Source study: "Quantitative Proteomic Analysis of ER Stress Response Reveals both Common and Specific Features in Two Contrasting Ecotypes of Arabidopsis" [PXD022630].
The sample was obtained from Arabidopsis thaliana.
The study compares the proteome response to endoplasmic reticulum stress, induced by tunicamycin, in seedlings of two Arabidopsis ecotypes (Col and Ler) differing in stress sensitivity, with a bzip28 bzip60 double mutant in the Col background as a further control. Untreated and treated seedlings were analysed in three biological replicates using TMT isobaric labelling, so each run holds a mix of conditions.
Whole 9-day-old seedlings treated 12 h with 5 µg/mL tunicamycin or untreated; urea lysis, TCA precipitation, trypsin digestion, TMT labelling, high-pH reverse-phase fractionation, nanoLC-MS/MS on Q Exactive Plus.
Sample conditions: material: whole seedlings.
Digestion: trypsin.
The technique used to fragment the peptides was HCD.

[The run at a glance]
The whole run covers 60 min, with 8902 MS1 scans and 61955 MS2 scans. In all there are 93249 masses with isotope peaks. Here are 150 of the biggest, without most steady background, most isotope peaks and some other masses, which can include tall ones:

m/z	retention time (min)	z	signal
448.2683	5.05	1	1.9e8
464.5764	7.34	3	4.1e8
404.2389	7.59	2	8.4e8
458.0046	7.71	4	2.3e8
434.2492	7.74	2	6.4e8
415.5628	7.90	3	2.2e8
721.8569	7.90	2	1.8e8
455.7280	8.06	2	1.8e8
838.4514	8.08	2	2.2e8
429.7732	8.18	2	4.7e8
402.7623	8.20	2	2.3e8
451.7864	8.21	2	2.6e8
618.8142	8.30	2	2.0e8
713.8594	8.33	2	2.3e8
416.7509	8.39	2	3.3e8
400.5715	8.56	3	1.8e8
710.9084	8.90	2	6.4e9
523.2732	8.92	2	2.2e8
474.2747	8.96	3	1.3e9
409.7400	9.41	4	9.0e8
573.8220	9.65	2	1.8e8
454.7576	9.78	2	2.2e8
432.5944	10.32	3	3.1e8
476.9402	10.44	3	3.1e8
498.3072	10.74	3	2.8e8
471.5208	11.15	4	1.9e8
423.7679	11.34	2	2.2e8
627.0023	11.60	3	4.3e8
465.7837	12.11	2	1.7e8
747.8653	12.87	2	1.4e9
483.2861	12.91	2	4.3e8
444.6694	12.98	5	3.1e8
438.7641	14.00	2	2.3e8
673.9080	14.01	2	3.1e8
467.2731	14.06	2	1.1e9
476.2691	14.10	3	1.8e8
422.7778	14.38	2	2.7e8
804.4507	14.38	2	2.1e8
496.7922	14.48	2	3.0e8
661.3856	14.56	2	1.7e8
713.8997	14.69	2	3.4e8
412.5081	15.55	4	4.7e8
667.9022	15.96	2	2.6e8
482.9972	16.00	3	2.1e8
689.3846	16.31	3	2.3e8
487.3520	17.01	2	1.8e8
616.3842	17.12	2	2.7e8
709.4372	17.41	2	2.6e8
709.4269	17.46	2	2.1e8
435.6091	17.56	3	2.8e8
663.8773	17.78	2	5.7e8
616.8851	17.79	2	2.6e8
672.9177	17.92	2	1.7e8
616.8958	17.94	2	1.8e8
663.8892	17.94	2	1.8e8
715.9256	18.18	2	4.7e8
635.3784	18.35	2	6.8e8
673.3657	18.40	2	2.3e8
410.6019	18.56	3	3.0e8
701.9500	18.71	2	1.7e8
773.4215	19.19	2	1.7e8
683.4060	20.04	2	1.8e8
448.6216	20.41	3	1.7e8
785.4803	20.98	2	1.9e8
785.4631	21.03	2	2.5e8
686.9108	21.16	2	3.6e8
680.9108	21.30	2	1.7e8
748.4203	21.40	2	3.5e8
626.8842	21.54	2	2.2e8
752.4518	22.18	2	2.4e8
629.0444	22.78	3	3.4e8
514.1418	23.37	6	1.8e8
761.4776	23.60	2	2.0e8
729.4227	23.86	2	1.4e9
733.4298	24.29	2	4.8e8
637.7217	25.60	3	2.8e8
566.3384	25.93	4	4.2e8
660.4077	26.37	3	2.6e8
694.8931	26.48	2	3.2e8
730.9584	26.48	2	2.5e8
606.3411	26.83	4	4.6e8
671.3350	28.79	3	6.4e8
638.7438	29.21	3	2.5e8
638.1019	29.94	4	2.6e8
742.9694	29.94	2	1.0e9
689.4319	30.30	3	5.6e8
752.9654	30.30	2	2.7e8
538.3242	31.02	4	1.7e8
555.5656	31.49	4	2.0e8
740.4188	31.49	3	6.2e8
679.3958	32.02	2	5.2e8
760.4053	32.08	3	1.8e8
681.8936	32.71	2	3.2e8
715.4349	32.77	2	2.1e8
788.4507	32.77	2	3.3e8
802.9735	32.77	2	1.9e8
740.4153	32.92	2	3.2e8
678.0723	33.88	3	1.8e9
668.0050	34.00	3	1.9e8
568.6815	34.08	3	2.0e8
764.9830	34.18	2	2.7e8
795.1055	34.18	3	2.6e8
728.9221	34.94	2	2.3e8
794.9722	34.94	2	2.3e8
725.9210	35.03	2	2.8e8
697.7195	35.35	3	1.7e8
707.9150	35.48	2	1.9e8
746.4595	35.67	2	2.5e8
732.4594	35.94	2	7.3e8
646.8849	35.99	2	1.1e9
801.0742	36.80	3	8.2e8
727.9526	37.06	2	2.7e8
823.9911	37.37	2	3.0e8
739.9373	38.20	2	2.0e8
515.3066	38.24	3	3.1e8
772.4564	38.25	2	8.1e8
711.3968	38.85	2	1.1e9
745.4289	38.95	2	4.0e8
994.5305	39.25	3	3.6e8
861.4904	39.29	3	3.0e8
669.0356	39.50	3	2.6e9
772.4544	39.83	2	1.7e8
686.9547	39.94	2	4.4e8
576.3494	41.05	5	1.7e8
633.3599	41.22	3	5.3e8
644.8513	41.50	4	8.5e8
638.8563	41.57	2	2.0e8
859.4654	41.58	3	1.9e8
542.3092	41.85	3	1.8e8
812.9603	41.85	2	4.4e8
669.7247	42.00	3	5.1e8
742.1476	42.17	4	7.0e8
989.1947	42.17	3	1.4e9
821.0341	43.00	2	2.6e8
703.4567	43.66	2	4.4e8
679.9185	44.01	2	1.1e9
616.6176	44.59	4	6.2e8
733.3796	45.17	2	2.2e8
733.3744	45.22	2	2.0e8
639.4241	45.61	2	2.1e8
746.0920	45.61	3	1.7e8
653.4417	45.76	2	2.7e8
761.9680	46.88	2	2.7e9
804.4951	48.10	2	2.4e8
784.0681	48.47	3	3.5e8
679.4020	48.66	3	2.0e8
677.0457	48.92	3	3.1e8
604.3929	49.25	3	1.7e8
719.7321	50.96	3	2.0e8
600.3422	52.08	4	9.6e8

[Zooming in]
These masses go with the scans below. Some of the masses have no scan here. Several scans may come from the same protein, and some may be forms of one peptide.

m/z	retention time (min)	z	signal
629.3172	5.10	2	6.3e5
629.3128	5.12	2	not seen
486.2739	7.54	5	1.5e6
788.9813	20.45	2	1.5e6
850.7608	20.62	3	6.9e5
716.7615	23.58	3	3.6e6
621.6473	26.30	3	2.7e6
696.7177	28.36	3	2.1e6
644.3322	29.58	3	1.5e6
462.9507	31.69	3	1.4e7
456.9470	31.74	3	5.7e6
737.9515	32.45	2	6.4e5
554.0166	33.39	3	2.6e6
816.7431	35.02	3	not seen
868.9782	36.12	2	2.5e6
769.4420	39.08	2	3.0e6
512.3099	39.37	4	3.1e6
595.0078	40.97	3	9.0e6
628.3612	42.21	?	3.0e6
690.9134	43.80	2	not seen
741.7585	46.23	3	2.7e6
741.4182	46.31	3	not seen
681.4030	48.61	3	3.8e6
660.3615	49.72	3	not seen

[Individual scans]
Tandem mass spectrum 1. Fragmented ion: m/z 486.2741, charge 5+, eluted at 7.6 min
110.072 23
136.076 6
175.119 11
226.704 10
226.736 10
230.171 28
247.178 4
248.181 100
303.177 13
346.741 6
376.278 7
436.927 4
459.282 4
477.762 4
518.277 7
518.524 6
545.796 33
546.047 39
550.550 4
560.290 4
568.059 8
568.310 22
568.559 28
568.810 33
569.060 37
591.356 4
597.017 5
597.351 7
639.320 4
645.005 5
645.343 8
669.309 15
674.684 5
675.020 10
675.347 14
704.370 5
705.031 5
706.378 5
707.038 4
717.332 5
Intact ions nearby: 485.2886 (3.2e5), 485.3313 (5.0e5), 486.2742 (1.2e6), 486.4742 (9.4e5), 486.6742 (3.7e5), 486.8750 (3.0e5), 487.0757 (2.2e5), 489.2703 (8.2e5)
Fragment ions: none made
First choice: unidentified

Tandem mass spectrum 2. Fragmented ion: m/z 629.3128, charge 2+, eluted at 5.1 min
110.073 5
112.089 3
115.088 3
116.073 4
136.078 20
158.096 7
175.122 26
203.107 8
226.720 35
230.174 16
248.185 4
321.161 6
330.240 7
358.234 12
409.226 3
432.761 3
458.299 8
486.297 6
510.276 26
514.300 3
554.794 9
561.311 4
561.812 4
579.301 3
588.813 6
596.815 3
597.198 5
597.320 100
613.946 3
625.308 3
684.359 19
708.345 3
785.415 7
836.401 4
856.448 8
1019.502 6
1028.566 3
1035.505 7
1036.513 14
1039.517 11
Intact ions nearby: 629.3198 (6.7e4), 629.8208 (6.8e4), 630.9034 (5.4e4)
Fragment ions:
- y1, 175.122
- y3, 409.226
- y4, 510.276
- y5, 625.308
- b1, 358.234
- b2, 486.297
- y1-NH3, 158.096
- y2-NH3, 321.161
- y6-CH4SO, 708.345
- y7-CH4SO, 836.401
- b4-CH4SO, 684.359
- b5-CH4SO, 785.415
- b6-CH4SO, 856.448
- a1, 330.240
- a2, 458.299
- precursor-CH4SO²⁺, 597.320
- imm R-NH3, 112.089
- imm Y, 136.078
- cleaved tag, 230.174
First choice: [TMT6plex]-QQM[Oxidation]DTAYR (99%)

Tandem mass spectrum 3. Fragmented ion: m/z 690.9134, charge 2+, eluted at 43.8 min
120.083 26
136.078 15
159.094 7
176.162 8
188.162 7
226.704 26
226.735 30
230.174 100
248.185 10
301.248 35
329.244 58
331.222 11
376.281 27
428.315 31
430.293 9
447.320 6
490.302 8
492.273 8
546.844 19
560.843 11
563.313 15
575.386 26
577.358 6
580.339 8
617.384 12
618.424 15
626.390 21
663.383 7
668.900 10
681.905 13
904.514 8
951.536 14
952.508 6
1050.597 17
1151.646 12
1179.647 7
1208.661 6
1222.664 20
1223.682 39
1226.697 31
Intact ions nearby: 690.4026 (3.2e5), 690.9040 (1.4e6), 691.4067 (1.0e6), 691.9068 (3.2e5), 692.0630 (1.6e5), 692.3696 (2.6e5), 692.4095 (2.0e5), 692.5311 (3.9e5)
Fragment ions: none made
First choice: no peptide assigned

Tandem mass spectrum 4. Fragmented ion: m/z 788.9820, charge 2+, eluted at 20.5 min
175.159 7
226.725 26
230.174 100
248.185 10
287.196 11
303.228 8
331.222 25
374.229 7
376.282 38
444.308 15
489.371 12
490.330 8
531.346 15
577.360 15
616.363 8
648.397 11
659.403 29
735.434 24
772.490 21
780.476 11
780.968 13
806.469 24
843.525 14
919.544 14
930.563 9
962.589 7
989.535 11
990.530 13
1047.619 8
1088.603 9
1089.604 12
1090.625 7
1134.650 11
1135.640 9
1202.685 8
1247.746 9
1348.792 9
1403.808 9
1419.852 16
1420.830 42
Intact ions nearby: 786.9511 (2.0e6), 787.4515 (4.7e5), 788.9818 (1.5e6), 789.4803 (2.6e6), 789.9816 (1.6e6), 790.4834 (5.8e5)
Fragment ions:
- y1, 376.282
- y2, 489.371
- y9, 1090.625
- b1, 287.196
- b2, 374.229
- b4, 616.363
- b9, 989.535
- b10, 1088.603
- precursor-NH3²⁺, 780.476
- cleaved tag, 230.174
- precursor-NH3²⁺ 13C, 780.968
- b9 13C, 990.530
First choice: [TMT6plex]-GSLEGSTGAVLK[TMT6plex] (99%)

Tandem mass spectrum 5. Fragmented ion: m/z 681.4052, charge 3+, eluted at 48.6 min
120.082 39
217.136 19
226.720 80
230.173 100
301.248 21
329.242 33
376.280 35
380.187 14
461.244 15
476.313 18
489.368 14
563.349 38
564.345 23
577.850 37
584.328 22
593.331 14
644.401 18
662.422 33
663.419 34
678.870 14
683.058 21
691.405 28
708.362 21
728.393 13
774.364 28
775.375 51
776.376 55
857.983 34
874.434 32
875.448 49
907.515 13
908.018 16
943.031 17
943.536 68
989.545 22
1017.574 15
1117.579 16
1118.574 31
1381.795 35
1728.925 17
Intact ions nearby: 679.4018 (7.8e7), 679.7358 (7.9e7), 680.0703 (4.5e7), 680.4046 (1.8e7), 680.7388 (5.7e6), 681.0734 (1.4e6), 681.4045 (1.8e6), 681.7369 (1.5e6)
Fragment ions: none made
First choice: unidentified

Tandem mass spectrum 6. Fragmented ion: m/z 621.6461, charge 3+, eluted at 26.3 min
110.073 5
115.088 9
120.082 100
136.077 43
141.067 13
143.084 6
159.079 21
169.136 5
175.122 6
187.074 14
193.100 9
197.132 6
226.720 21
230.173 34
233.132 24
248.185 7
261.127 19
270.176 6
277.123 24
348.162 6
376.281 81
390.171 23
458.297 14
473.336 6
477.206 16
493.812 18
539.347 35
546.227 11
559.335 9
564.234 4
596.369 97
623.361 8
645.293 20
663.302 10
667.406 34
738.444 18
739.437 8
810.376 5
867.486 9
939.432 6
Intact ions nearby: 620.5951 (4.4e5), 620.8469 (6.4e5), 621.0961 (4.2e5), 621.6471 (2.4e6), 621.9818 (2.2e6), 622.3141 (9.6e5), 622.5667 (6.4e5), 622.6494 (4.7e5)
Fragment ions:
- y1, 376.281
- y2, 539.347
- y2²⁺, 270.176
- y3, 596.369
- y4, 667.406
- y5, 738.444
- y6, 867.486
- b2, 187.074
- a2, 159.079
- int AA-CO, 115.088
- int AA, 143.084
- int PY-CO, 233.132
- int PY, 261.127
- int FE, 277.123
- int FEA, 348.162
- int EPY, 390.171
- int PYES, 477.206
- int PYESS, 564.234
- int PYESSV, 663.302
- imm F, 120.082
- imm Y, 136.077
- cleaved tag, 230.173
- y5 13C, 739.437
First choice: GEPYESSVFEAAGYK[TMT6plex] (99%)

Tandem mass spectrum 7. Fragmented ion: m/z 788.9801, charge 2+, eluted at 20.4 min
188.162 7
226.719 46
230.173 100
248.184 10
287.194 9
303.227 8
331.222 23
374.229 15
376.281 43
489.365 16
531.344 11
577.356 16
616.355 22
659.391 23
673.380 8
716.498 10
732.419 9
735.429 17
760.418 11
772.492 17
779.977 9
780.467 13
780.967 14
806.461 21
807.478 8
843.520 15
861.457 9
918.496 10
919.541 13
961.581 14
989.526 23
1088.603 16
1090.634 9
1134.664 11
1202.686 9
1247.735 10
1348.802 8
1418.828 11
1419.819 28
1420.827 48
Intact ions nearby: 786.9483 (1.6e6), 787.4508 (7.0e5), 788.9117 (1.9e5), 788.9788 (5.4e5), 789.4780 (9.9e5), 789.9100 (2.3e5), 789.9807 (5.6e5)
The same precursor as scan 4 and at about the same time. Recurring here: that scan's b1, b2, b4, b9, b10, y1, y2 and y9.
Fragment ions:
- y1, 376.281
- y2, 489.365
- y5, 716.498
- y8, 961.581
- y9, 1090.634
- b1, 287.194
- b2, 374.229
- b4, 616.355
- b5, 673.380
- b6, 760.418
- b7, 861.457
- b8, 918.496
- b9, 989.526
- b10, 1088.603
- a6, 732.419
- precursor-H2O²⁺, 779.977
- precursor-NH3²⁺, 780.467
- cleaved tag, 230.173
- precursor-NH3²⁺ 13C, 780.967
First choice: [TMT6plex]-GSLEGSTGAVLK[TMT6plex] (99%)

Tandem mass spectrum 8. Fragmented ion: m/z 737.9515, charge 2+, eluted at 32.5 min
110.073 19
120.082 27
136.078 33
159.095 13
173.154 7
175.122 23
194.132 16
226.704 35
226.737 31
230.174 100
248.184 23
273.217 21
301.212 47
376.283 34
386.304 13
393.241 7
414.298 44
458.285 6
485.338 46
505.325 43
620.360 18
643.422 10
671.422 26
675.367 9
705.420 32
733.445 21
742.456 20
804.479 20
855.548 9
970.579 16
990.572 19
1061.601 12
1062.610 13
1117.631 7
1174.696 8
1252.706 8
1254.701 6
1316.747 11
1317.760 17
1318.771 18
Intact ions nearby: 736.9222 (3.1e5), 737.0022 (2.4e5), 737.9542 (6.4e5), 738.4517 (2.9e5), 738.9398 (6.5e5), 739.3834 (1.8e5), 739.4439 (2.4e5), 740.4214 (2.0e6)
Fragment ions:
- y1, 376.283
- y2, 505.325
- y3, 620.360
- y4, 733.445
- y5, 804.479
- y6, 990.572
- y7, 1061.601
- y8, 1174.696
- b1, 301.212
- b2, 414.298
- b3, 485.338
- b4, 671.422
- b5, 742.456
- b6, 855.548
- b7, 970.579
- a1, 273.217
- a2, 386.304
- a4, 643.422
- imm W, 159.095
- cleaved tag, 230.174
- y7 13C, 1062.610
First choice: [TMT6plex]-AIAWAIDEK[TMT6plex] (99%)

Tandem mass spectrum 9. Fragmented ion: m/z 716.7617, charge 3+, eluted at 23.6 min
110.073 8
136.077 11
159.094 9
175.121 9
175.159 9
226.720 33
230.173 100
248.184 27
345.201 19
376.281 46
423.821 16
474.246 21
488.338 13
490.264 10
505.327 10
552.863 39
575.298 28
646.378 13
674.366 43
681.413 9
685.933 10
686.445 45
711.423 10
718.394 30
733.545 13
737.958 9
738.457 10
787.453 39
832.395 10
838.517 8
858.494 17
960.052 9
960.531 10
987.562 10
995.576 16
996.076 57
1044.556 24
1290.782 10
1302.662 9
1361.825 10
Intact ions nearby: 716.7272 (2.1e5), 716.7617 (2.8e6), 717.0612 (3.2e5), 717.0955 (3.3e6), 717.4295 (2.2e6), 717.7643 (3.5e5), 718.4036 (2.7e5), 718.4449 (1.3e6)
Fragment ions:
- y1, 376.281
- y2, 733.545
- y3²⁺, 423.821
- y4²⁺, 488.338
- y5²⁺, 552.863
- y7, 1290.782
- y8, 1361.825
- y8²⁺, 681.413
- y9²⁺, 737.958
- b1, 345.201
- b2, 474.246
- b3, 575.298
- b4, 674.366
- b5, 787.453
- b6, 858.494
- b8, 1044.556
- b10, 1302.662
- a4, 646.378
- cleaved tag, 230.173
- y9²⁺ 13C, 738.457
First choice: [TMT6plex]-DETVLAADEEIK[TMT6plex]K[TMT6plex] (99%)

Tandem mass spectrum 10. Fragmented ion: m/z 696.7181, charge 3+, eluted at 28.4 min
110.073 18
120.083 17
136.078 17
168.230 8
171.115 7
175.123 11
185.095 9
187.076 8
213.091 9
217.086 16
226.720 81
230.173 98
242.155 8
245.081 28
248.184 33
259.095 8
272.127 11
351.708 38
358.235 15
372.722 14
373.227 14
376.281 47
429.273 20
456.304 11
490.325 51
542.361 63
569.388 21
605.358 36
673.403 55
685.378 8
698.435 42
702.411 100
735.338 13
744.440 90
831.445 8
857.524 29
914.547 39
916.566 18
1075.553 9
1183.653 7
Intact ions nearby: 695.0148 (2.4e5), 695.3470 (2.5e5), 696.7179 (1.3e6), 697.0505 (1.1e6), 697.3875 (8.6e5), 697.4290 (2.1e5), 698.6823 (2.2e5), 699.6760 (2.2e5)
Fragment ions:
- y1, 376.281
- y2, 490.325
- y3, 605.358
- y4, 702.411
- y4²⁺, 351.708
- y5, 831.445
- b1, 358.235
- b2, 429.273
- b3, 542.361
- b4, 673.403
- b5, 744.440
- b6, 857.524
- b7, 914.547
- y4-NH3, 685.378
- int IG, 171.115
- int PD-CO, 185.095
- int PD, 213.091
- int DE-CO, 217.086
- int AIG, 242.155
- int DE, 245.081
- int EE, 259.095
- int GVD, 272.127
- cleaved tag, 230.173
First choice: [TMT6plex]-QAIMAIGVDEEPDNK[TMT6plex] (99%)

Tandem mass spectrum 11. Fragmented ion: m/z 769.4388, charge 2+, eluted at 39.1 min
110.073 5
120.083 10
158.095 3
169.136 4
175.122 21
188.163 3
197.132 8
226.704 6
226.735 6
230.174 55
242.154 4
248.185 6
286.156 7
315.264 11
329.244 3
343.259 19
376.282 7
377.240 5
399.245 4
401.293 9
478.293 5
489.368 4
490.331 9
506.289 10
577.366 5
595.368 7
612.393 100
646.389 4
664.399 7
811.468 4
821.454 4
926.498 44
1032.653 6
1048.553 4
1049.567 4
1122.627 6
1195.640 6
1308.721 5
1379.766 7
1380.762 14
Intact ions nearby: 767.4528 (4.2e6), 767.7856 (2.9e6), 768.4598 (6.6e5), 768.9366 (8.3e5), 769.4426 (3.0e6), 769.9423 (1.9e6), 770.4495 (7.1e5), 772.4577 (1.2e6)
Fragment ions:
- y1, 175.122
- y5, 612.393
- y9, 1048.553
- y10, 1195.640
- b1, 343.259
- b2, 490.331
- b3, 577.366
- b4, 664.399
- b5, 811.468
- b6, 926.498
- b8, 1122.627
- y1-NH3, 158.095
- y2-NH3, 286.156
- y3-NH3, 399.245
- y5-NH3, 595.368
- b4-H2O, 646.389
- a1, 315.264
- int PV-CO, 169.136
- int PV, 197.132
- int IQ, 242.154
- imm F, 120.083
- cleaved tag, 230.174
- y9 13C, 1049.567
First choice: [TMT6plex]-LFSSFDPVIQR (99%)

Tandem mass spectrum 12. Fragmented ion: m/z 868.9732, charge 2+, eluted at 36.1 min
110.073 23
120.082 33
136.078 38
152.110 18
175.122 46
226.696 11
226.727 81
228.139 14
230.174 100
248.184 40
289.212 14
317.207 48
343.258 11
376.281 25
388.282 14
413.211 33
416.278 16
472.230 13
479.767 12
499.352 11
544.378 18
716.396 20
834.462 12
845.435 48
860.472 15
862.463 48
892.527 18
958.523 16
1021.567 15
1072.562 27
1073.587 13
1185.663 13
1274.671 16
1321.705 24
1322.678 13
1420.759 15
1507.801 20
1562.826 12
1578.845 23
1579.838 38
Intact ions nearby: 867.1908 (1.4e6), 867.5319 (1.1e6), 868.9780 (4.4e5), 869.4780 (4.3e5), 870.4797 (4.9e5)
Fragment ions:
- y1, 175.122
- y7, 892.527
- y8, 1021.567
- y11, 1321.705
- y12, 1420.759
- b1, 317.207
- b2, 416.278
- b5, 716.396
- b6, 845.435
- b7, 958.523
- b8, 1072.562
- b9, 1185.663
- b12, 1562.826
- a1, 289.212
- a2, 388.282
- precursor-NH3²⁺, 860.472
- imm F, 120.082
- cleaved tag, 230.174
First choice: [TMT6plex]-SVGNEEINLFVMR (99%)

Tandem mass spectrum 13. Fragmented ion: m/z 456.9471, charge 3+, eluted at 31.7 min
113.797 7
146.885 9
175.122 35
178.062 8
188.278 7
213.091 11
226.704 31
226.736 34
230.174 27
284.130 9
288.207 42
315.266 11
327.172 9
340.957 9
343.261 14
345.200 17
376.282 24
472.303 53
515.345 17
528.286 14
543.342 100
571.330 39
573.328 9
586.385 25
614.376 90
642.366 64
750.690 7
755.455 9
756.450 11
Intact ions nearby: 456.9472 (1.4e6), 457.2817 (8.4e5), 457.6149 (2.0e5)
Fragment ions:
- y1, 175.122
- y2, 288.207
- y5, 571.330
- y6, 642.366
- y7, 755.455
- b1, 343.261
- b2, 472.303
- b3, 543.342
- b4, 614.376
- a1, 315.266
- a3, 515.345
- a4, 586.385
- int T[Dehydrated]E, 213.091
- int AT[Dehydrated]E, 284.130
- cleaved tag, 230.174
First choice: [TMT6plex]-LEAALAAT[Dehydrated]EIR (65%); else [TMT6plex]-LEAALAATE[Dehydrated]IR (25%)

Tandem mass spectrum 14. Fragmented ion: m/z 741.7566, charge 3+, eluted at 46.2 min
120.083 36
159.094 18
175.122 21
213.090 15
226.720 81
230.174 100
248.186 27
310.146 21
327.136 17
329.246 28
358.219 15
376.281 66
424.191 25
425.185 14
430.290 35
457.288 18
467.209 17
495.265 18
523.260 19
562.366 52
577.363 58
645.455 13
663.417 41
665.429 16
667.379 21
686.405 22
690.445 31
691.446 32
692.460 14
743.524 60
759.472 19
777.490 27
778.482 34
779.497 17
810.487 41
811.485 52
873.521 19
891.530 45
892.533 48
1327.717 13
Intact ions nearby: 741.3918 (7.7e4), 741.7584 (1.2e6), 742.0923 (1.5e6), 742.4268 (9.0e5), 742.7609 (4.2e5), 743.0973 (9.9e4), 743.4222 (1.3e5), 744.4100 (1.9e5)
Fragment ions:
- y1, 376.281
- y2, 562.366
- y3, 663.417
- y4, 810.487
- b1, 329.246
- b2, 430.290
- b3, 577.363
- b4, 690.445
- b5, 777.490
- b6, 891.530
- y5-NH3, 892.533
- b5-H2O, 759.472
- b6-H2O, 873.521
- int PD, 213.090
- int PPD, 310.146
- int PDN, 327.136
- int NPPD, 424.191
- int PPDNV, 523.260
- imm F, 120.083
- imm W, 159.094
- cleaved tag, 230.174
First choice: [TMT6plex]-VTFISNPPDNVFTWK[TMT6plex] (98%)

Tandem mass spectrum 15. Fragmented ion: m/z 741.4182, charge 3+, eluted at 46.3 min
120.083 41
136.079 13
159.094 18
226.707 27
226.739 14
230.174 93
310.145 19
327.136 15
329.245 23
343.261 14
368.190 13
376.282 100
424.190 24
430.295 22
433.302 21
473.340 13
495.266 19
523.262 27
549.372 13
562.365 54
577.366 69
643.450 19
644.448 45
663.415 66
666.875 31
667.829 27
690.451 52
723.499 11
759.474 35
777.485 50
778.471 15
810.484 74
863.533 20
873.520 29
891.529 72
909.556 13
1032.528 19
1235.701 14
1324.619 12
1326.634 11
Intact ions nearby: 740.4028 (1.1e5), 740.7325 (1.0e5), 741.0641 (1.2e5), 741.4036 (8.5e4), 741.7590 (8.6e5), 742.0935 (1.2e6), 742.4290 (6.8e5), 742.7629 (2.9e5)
Fragment ions:
- y1, 376.282
- y2, 562.365
- y3, 663.415
- y4, 810.484
- y5, 909.556
- b1, 329.245
- b2, 430.295
- b3, 577.366
- b4, 690.451
- b5, 777.485
- b6, 891.529
- b5-H2O, 759.474
- b6-H2O, 873.520
- a3, 549.372
- a6, 863.533
- imm F, 120.083
- imm W, 159.094
- cleaved tag, 230.174
First choice: [TMT6plex]-VTFISNPPNNVFTWK[TMT6plex] (90%)

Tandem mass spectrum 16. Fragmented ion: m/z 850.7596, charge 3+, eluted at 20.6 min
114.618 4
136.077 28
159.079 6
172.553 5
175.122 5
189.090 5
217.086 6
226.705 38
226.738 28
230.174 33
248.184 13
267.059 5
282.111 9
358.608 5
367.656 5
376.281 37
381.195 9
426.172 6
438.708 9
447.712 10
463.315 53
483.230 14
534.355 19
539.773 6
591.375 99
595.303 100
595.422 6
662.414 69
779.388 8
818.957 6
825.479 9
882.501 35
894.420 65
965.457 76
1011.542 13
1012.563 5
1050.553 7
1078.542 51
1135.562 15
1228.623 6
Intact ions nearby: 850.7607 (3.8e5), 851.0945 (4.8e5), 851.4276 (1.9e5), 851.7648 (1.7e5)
Fragment ions:
- y1, 376.281
- y2, 463.315
- y3, 534.355
- y4, 591.375
- y5, 662.414
- y6, 825.479
- y7, 882.501
- y8, 1011.542
- b3, 595.303
- b5, 779.388
- b6, 894.420
- b7, 965.457
- b8, 1078.542
- b9, 1135.562
- a8, 1050.553
- int GT, 159.079
- int TS, 189.090
- int SE, 217.086
- imm Y, 136.077
- cleaved tag, 230.174
- y8 13C, 1012.563
First choice: [TMT6plex]-SYDPSDAIGTSSEEGYAGASK[TMT6plex] (99%)

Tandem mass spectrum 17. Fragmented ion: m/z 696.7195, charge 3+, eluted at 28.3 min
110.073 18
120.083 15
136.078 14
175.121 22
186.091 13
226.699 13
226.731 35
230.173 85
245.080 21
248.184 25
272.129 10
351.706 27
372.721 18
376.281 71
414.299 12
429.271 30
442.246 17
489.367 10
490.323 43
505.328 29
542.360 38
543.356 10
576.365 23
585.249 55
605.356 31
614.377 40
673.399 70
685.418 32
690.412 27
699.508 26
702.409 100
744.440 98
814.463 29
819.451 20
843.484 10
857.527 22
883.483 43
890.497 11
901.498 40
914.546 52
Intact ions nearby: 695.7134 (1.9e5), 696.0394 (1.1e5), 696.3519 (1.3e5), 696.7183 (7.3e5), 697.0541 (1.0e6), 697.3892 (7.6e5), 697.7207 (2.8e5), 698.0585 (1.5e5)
Same precursor as scan 10 and at about the same time. Shared peaks include that scan's b5, b6, b7, y1, y2, y3, y4 and y4²⁺.
Fragment ions:
- y1, 376.281
- y2, 490.323
- y3, 605.356
- y4, 702.409
- y4²⁺, 351.706
- b2, 429.271
- b3, 542.360
- b4, 673.399
- b5, 744.440
- b6, 857.527
- b7, 914.546
- int DE, 245.080
- int GVD, 272.129
- cleaved tag, 230.173
- b3 13C, 543.356
First choice: [TMT6plex]-QAIMAIGVDEEPDNK[TMT6plex] (99%)

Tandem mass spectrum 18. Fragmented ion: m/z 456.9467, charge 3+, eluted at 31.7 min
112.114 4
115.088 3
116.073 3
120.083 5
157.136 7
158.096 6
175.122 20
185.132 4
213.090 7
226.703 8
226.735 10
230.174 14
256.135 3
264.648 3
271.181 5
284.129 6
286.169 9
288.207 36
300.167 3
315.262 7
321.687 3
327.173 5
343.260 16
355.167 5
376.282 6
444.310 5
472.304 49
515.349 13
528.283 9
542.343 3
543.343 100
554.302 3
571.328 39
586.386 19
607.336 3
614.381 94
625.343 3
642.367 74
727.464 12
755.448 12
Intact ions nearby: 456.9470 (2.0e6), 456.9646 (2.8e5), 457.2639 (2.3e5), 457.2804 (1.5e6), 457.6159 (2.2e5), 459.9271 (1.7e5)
Fragment ions:
- y1, 175.122
- y2, 288.207
- y5, 571.328
- y5²⁺, 286.169
- y6, 642.367
- y6²⁺, 321.687
- y7, 755.448
- b1, 343.260
- b2, 472.304
- b3, 543.343
- b4, 614.381
- b5, 727.464
- y1-NH3, 158.096
- y2-NH3, 271.181
- y5-NH3, 554.302
- y6-NH3, 625.343
- a1, 315.262
- a2, 444.310
- a3, 515.349
- a4, 586.386
- int AL-CO, 157.136
- int AL, 185.132
- int T[Dehydrated]E, 213.090
- int AT[Dehydrated]E, 284.129
- int AAT[Dehydrated]E, 355.167
- cleaved tag, 230.174
First choice: [TMT6plex]-LEAALAAT[Dehydrated]EIR (65%); else [TMT6plex]-LEAALAATE[Dehydrated]IR (25%)

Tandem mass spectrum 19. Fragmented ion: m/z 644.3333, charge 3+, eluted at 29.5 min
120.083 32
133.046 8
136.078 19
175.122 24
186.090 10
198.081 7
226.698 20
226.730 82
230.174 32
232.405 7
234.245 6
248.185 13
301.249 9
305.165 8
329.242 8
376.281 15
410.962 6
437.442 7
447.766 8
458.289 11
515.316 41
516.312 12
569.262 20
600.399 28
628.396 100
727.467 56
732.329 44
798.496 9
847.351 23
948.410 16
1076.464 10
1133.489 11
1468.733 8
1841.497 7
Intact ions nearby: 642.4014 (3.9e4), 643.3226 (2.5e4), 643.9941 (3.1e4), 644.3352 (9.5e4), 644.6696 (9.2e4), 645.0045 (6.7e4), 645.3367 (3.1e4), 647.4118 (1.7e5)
Fragment ions:
- y1, 175.122
- y4, 569.262
- y5, 732.329
- y6, 847.351
- y7, 948.410
- y9, 1076.464
- y10, 1133.489
- b1, 329.242
- b2, 458.289
- b3, 515.316
- b4, 628.396
- b5, 727.467
- b6, 798.496
- y2-NH3, 305.165
- a1, 301.249
- a4, 600.399
- int AGG, 186.090
- imm F, 120.083
- imm C(cam), 133.046
- imm Y, 136.078
- cleaved tag, 230.174
- b3 13C, 516.312
First choice: [TMT6plex]-VEGLVAGGATDYSC[Carbamidomethyl]FR (99%)

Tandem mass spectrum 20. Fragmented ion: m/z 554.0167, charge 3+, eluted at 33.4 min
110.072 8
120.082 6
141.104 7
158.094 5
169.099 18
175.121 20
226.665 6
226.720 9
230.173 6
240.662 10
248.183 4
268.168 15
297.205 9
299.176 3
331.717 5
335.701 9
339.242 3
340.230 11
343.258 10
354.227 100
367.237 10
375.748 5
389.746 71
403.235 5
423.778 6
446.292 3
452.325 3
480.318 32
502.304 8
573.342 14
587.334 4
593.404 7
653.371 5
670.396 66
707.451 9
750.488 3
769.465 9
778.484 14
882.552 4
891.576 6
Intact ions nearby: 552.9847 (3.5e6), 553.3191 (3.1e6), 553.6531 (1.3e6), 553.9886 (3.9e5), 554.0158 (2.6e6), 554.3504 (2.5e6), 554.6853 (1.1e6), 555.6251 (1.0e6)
Fragment ions:
- y1, 175.121
- y3, 403.235
- y4, 502.304
- y5, 573.342
- y6, 670.396
- y6²⁺, 335.701
- y7, 769.465
- y8, 882.552
- b1, 343.258
- b2, 480.318
- b2²⁺, 240.662
- b3, 593.404
- b3²⁺, 297.205
- b4, 707.451
- b4²⁺, 354.227
- b5, 778.484
- b5²⁺, 389.746
- b6, 891.576
- b6²⁺, 446.292
- y1-NH3, 158.094
- y6-NH3, 653.371
- a2, 452.325
- a5, 750.488
- int PA-CO, 141.104
- int PA, 169.099
- int VPA, 268.168
- int LNA, 299.176
- int VPAV, 367.237
- imm H, 110.072
- cleaved tag, 230.173
First choice: [TMT6plex]-LHLNALVPAVVER (99%)

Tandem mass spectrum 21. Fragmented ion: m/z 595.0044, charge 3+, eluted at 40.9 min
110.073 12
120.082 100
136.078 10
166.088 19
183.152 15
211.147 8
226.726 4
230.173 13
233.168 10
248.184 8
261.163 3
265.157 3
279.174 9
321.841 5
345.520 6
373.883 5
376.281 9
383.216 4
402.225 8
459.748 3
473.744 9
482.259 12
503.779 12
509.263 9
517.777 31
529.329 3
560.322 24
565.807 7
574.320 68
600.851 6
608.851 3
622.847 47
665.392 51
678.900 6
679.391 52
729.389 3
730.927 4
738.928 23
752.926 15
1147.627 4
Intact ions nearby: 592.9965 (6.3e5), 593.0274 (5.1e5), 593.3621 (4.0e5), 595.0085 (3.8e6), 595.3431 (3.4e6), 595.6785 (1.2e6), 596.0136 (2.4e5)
Fragment ions:
- y1, 166.088
- y2, 279.174
- b2, 402.225
- b6, 729.389
- b8²⁺, 482.259
- b9²⁺, 517.777
- b10, 1147.627
- b10²⁺, 574.320
- b11²⁺, 622.847
- b12²⁺, 679.391
- b13²⁺, 752.926
- y2-H2O, 261.163
- b8-NH3²⁺, 473.744
- b9-NH3²⁺, 509.263
- b10-NH3²⁺, 565.807
- int LP-CO, 183.152
- int LP, 211.147
- imm H, 110.073
- imm F, 120.082
- cleaved tag, 230.173
First choice: [TMT6plex]-GDGGGRPHALPIFLF (99%)

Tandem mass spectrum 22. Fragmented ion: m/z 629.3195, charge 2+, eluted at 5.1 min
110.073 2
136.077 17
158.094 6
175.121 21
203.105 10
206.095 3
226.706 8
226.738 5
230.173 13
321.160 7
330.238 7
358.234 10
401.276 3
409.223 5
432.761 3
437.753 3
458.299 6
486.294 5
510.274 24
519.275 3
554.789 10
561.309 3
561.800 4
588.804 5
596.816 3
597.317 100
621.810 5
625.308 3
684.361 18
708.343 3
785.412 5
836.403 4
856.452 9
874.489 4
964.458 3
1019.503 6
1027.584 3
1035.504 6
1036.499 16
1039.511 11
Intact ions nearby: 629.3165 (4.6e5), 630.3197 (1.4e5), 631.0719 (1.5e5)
Same precursor as scan 2 and at about the same time. The peaks in common include scan 2's b1, b2, y1, y3, y4 and y5.
Fragment ions:
- y1, 175.121
- y3, 409.223
- y4, 510.274
- y5, 625.308
- b1, 358.234
- b2, 486.294
- y1-NH3, 158.094
- y2-NH3, 321.160
- y6-CH4SO, 708.343
- y7-CH4SO, 836.403
- b4-CH4SO, 684.361
- b5-CH4SO, 785.412
- b6-CH4SO, 856.452
- b7-CH4SO, 1019.503
- a1, 330.238
- a2, 458.299
- precursor-CH4SO²⁺, 597.317
- imm Y, 136.077
- cleaved tag, 230.173
First choice: [TMT6plex]-QQM[Oxidation]DTAYR (99%)

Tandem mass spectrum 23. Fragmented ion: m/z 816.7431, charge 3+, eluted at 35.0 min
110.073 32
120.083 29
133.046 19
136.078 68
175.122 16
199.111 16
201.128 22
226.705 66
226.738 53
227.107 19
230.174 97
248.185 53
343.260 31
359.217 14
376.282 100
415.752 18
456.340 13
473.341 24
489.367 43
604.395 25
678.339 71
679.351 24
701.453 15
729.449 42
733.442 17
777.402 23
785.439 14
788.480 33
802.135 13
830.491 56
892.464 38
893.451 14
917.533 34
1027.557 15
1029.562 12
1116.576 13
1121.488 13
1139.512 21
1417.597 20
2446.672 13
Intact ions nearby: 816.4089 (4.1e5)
Fragment ions:
- y1, 376.282
- y2, 489.367
- y3, 604.395
- y4, 733.442
- y5, 830.491
- y5²⁺, 415.752
- y6, 917.533
- b1, 359.217
- b4, 678.339
- b5, 777.402
- b8, 1139.512
- b10, 1417.597
- b8-H2O, 1121.488
- int PE-CO, 199.111
- int LS, 201.128
- int PE, 227.107
- imm F, 120.083
- imm C(cam), 133.046
- imm Y, 136.078
- cleaved tag, 230.174
- b4 13C, 679.351
First choice: [TMT6plex]-EFGDVDC[Carbamidomethyl]SYDLSPEDLK[TMT6plex] via the M+1 peak (99%)

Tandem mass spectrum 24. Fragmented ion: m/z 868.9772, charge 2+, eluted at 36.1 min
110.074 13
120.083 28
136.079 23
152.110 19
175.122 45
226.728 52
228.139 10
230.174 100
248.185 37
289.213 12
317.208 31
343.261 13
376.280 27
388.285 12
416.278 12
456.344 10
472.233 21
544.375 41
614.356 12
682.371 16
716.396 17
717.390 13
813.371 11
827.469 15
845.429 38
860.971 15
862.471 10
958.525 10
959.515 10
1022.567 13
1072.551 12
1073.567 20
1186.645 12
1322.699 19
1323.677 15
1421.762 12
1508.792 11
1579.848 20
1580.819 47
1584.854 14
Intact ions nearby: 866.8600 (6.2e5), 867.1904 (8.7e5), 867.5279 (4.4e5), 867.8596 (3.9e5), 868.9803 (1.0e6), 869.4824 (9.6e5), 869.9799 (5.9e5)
The same precursor as scan 12 and at about the same time. The peaks in common include scan 12's b1, b2, b5, b6, b7, b8 and y1.
Fragment ions:
- y1, 175.122
- b1, 317.208
- b2, 416.278
- b5, 716.396
- b6, 845.429
- b7, 958.525
- b8, 1072.551
- a1, 289.213
- a2, 388.285
- imm F, 120.083
- cleaved tag, 230.174
- b5 13C, 717.390
- b7 13C, 959.515
First choice: [TMT6plex]-SVGNEEINLFVMR (99%)

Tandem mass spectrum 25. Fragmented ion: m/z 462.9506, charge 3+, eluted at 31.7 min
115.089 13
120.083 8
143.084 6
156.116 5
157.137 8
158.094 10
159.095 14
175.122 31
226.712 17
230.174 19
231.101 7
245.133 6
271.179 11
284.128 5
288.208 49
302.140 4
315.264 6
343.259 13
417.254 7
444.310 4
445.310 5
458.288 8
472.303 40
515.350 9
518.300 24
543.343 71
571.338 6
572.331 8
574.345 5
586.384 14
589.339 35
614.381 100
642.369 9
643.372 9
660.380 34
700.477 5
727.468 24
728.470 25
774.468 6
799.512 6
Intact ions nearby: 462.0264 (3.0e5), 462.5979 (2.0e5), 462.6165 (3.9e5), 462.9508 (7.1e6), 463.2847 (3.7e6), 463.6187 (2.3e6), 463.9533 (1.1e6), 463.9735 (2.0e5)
Fragment ions:
- y1, 175.122
- y2, 288.208
- y3, 417.254
- y4, 518.300
- y5, 589.339
- y6, 660.380
- b1, 343.259
- b2, 472.303
- b3, 543.343
- b4, 614.381
- b5, 727.468
- y1-NH3, 158.094
- y2-NH3, 271.179
- y6-H2O, 642.369
- a1, 315.264
- a2, 444.310
- a3, 515.350
- a4, 586.384
- int AA-CO, 115.089
- int AA, 143.084
- int TE, 231.101
- int ATE-H2O, 284.128
- int ATE, 302.140
- cleaved tag, 230.174
First choice: [TMT6plex]-LEAALAATEIR (99%)

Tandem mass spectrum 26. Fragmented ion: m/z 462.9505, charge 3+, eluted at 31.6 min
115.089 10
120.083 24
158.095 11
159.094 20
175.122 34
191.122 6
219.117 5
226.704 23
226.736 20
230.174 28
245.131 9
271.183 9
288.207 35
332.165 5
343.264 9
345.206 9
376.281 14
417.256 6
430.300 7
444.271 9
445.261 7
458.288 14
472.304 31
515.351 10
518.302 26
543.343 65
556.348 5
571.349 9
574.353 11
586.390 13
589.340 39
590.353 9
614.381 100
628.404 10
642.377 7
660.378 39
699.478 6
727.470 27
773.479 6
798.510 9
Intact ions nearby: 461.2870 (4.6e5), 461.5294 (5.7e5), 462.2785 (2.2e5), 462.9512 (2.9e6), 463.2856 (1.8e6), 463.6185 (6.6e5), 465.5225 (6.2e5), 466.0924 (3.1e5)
The same precursor as scan 25 and at about the same time. Shared peaks include scan 25's b4, b5, y1, y2, y3, y4, y5 and y6.
Fragment ions:
- y1, 175.122
- y2, 288.207
- y3, 417.256
- y4, 518.302
- y5, 589.340
- y6, 660.378
- b1, 343.264
- b2, 472.304
- b3, 543.343
- b4, 614.381
- b5, 727.470
- b6, 798.510
- y1-NH3, 158.095
- y2-NH3, 271.183
- a3, 515.351
- a4, 586.390
- a5, 699.478
- cleaved tag, 230.174
- y5 13C, 590.353
First choice: [TMT6plex]-LEAALAATEIR (99%)

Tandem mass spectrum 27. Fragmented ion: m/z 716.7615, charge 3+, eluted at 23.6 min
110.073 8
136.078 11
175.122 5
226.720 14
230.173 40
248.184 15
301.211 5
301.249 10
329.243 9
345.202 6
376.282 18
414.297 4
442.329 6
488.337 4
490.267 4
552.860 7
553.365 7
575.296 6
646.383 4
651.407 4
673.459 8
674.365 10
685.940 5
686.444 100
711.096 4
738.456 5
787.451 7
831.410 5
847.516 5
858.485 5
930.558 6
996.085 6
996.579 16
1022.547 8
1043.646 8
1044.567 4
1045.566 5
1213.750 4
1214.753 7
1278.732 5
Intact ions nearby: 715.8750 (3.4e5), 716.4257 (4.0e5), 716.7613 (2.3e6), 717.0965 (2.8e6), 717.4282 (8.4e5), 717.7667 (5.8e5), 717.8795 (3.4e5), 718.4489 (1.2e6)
Same precursor as scan 9 and at about the same time. The peaks in common include that scan's b3, b4, b5, b6, b8, y1, y4²⁺ and y5²⁺.
Fragment ions:
- y1, 376.282
- y4²⁺, 488.337
- y5²⁺, 552.860
- b1, 345.202
- b3, 575.296
- b4, 674.365
- b5, 787.451
- b6, 858.485
- b8, 1044.567
- precursor-NH3³⁺, 711.096
- cleaved tag, 230.173
- y5²⁺ 13C, 553.365
- b8 13C, 1045.566
First choice: [TMT6plex]-DETVLAADEEIK[TMT6plex]K[TMT6plex] (99%)

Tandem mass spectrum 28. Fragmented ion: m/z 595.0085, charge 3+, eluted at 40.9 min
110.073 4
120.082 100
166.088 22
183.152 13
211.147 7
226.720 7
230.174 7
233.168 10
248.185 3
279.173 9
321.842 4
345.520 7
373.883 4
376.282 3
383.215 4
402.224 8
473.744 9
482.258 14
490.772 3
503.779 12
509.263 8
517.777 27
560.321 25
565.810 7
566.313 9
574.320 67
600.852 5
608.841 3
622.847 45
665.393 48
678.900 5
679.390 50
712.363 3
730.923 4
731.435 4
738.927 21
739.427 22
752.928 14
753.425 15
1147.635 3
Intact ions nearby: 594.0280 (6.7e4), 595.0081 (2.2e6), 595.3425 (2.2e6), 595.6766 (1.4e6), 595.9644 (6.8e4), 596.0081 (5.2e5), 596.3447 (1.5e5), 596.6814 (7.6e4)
The same precursor as scan 21 and at about the same time. Shared peaks include scan 21's b9²⁺, b10, b10²⁺, b11²⁺, b12²⁺, b13²⁺, y1 and y2.
Fragment ions:
- y1, 166.088
- y2, 279.173
- b2, 402.224
- b8²⁺, 482.258
- b9²⁺, 517.777
- b10, 1147.635
- b10²⁺, 574.320
- b11²⁺, 622.847
- b12²⁺, 679.390
- b13²⁺, 752.928
- b6-NH3, 712.363
- b8-NH3²⁺, 473.744
- b9-NH3²⁺, 509.263
- b10-NH3²⁺, 565.810
- int LP-CO, 183.152
- int LP, 211.147
- imm H, 110.073
- imm F, 120.082
- cleaved tag, 230.174
- b10-NH3²⁺ 13C, 566.313
- b13²⁺ 13C, 753.425
First choice: [TMT6plex]-GDGGGRPHALPIFLF (99%)

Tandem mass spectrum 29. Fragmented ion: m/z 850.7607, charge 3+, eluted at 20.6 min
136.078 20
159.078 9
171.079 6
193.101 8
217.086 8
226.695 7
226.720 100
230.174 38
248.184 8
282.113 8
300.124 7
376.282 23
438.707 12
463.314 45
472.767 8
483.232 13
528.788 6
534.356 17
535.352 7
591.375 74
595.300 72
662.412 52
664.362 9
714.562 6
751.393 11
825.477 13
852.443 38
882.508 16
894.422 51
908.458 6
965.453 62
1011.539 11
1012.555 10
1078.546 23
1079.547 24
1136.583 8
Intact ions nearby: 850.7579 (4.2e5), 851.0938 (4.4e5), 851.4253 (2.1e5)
The same precursor as scan 16 and at about the same time. Shared peaks include that scan's y1, y2, y3, y4, y5, y6, y7 and y8.
Fragment ions:
- y1, 376.282
- y2, 463.314
- y3, 534.356
- y4, 591.375
- y5, 662.412
- y6, 825.477
- y7, 882.508
- y8, 1011.539
- b3, 595.300
- b6, 894.422
- b7, 965.453
- b8, 1078.546
- int GT, 159.078
- int SE, 217.086
- int DPS-H2O, 282.113
- int DPS, 300.124
- imm Y, 136.078
- cleaved tag, 230.174
- y3 13C, 535.352
- y8 13C, 1012.555
- b8 13C, 1079.547
First choice: [TMT6plex]-SYDPSDAIGTSSEEGYAGASK[TMT6plex] (99%)

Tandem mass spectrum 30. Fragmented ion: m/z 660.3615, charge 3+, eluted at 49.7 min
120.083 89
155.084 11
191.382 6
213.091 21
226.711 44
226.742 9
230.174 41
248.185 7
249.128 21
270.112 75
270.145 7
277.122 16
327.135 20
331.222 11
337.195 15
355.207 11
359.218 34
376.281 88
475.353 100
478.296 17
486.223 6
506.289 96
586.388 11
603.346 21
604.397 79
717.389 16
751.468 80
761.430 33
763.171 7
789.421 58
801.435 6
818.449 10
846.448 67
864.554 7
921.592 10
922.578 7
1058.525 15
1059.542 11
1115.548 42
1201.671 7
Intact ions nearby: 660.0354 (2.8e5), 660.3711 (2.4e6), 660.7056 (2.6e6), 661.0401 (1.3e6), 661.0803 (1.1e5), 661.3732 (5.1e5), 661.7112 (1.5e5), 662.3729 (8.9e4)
Fragment ions:
- y1, 376.281
- y2, 475.353
- y3, 604.397
- y4, 751.468
- y5, 864.554
- b1, 359.218
- b2, 506.289
- b3, 603.346
- b4, 789.421
- b5, 846.448
- b7, 1058.525
- b8, 1115.548
- y3-H2O, 586.388
- a1, 331.222
- a2, 478.296
- a4, 761.430
- a5, 818.449
- int GP, 155.084
- int PD, 213.091
- int FE-CO, 249.128
- int GPD, 270.112
- int FE, 277.122
- int GPDG, 327.135
- imm F, 120.083
- cleaved tag, 230.174
- b7 13C, 1059.542
First choice: [TMT6plex]-EFPWGPDGLFEVK[TMT6plex] (90%)

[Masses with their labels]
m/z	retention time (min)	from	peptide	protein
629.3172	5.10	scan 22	[TMT6plex]-QQM[Oxidation]DTAYR	CLASP
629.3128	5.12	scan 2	[TMT6plex]-QQM[Oxidation]DTAYR	CLASP
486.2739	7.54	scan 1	unlabelled	-
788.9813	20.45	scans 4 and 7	[TMT6plex]-GSLEGSTGAVLK[TMT6plex]	F4D11.190
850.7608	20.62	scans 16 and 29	[TMT6plex]-SYDPSDAIGTSSEEGYAGASK[TMT6plex]	CLASP
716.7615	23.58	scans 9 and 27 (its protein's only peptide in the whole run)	[TMT6plex]-DETVLAADEEIK[TMT6plex]K[TMT6plex]	Vacuolar ATPase assembly protein VMA22 (Q9LM77) (rests on one peptide)
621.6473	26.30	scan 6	GEPYESSVFEAAGYK[TMT6plex]	MATH domain-containing protein (A0A178UC78)
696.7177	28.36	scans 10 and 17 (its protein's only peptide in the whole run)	[TMT6plex]-QAIMAIGVDEEPDNK[TMT6plex]	PGDH2 (rests on one peptide)
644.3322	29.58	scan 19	[TMT6plex]-VEGLVAGGATDYSC[Carbamidomethyl]FR	CLASP
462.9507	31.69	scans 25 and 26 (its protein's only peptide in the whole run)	[TMT6plex]-LEAALAATEIR	hypothetical protein (A0A5S9X2M9) (rests on one peptide)
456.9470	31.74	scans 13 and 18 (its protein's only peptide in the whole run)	[TMT6plex]-LEAALAAT[Dehydrated]EIR (site uncertain)	hypothetical protein (A0A5S9X2M9) (rests on one peptide)
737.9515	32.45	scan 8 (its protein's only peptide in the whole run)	[TMT6plex]-AIAWAIDEK[TMT6plex]	CLPT1 (rests on one peptide)
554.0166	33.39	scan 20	[TMT6plex]-LHLNALVPAVVER	CLASP
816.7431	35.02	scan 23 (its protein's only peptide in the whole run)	[TMT6plex]-EFGDVDC[Carbamidomethyl]SYDLSPEDLK[TMT6plex] via the M+1 peak	PGDH2 (rests on one peptide)
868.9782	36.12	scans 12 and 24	[TMT6plex]-SVGNEEINLFVMR	F4D11.190
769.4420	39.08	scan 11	[TMT6plex]-LFSSFDPVIQR	CLASP
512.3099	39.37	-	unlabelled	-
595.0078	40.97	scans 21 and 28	[TMT6plex]-GDGGGRPHALPIFLF	MATH domain-containing protein (A0A178UC78)
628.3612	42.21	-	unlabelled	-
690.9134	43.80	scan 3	unlabelled	-
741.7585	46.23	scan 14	[TMT6plex]-VTFISNPPDNVFTWK[TMT6plex]	MATH domain-containing protein (A0A178UC78) (or a close relative)
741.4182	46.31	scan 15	[TMT6plex]-VTFISNPPNNVFTWK[TMT6plex]	MATH domain-containing protein (A0A178UC78)
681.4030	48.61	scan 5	unlabelled	-
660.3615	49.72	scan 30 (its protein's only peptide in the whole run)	[TMT6plex]-EFPWGPDGLFEVK[TMT6plex]	COX6A (rests on one peptide)

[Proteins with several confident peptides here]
- Scans 2, 11, 16, 19, 20, 22 and 29: 5 peptides of CLIP-associated protein (CLASP, Q8RWY6). These scans cover residues 78-90, 310-325, 488-498, 729-736 and 1040-1060 of its 1439 residues.
- Scans 4, 7, 12 and 24: 2 peptides of Uncharacterized protein AT4g32610 (F4D11.190, O65538). These scans cover residues 401-412 and 414-426 of its 557 residues.
- Scans 6, 14, 15, 21 and 28: 4 peptides of MATH domain-containing protein (AXX17_At5g26280, A0A178UC78). These scans cover residues 76-90, 203-217 and 249-263 of its 350 residues. 1 of the peptides could also come from a close relative.
- Scans 10, 17 and 23: 2 peptides of D-3-phosphoglycerate dehydrogenase 2, chloroplastic (PGDH2, O04130). These scans cover residues 101-117 and 591-605 of its 624 residues.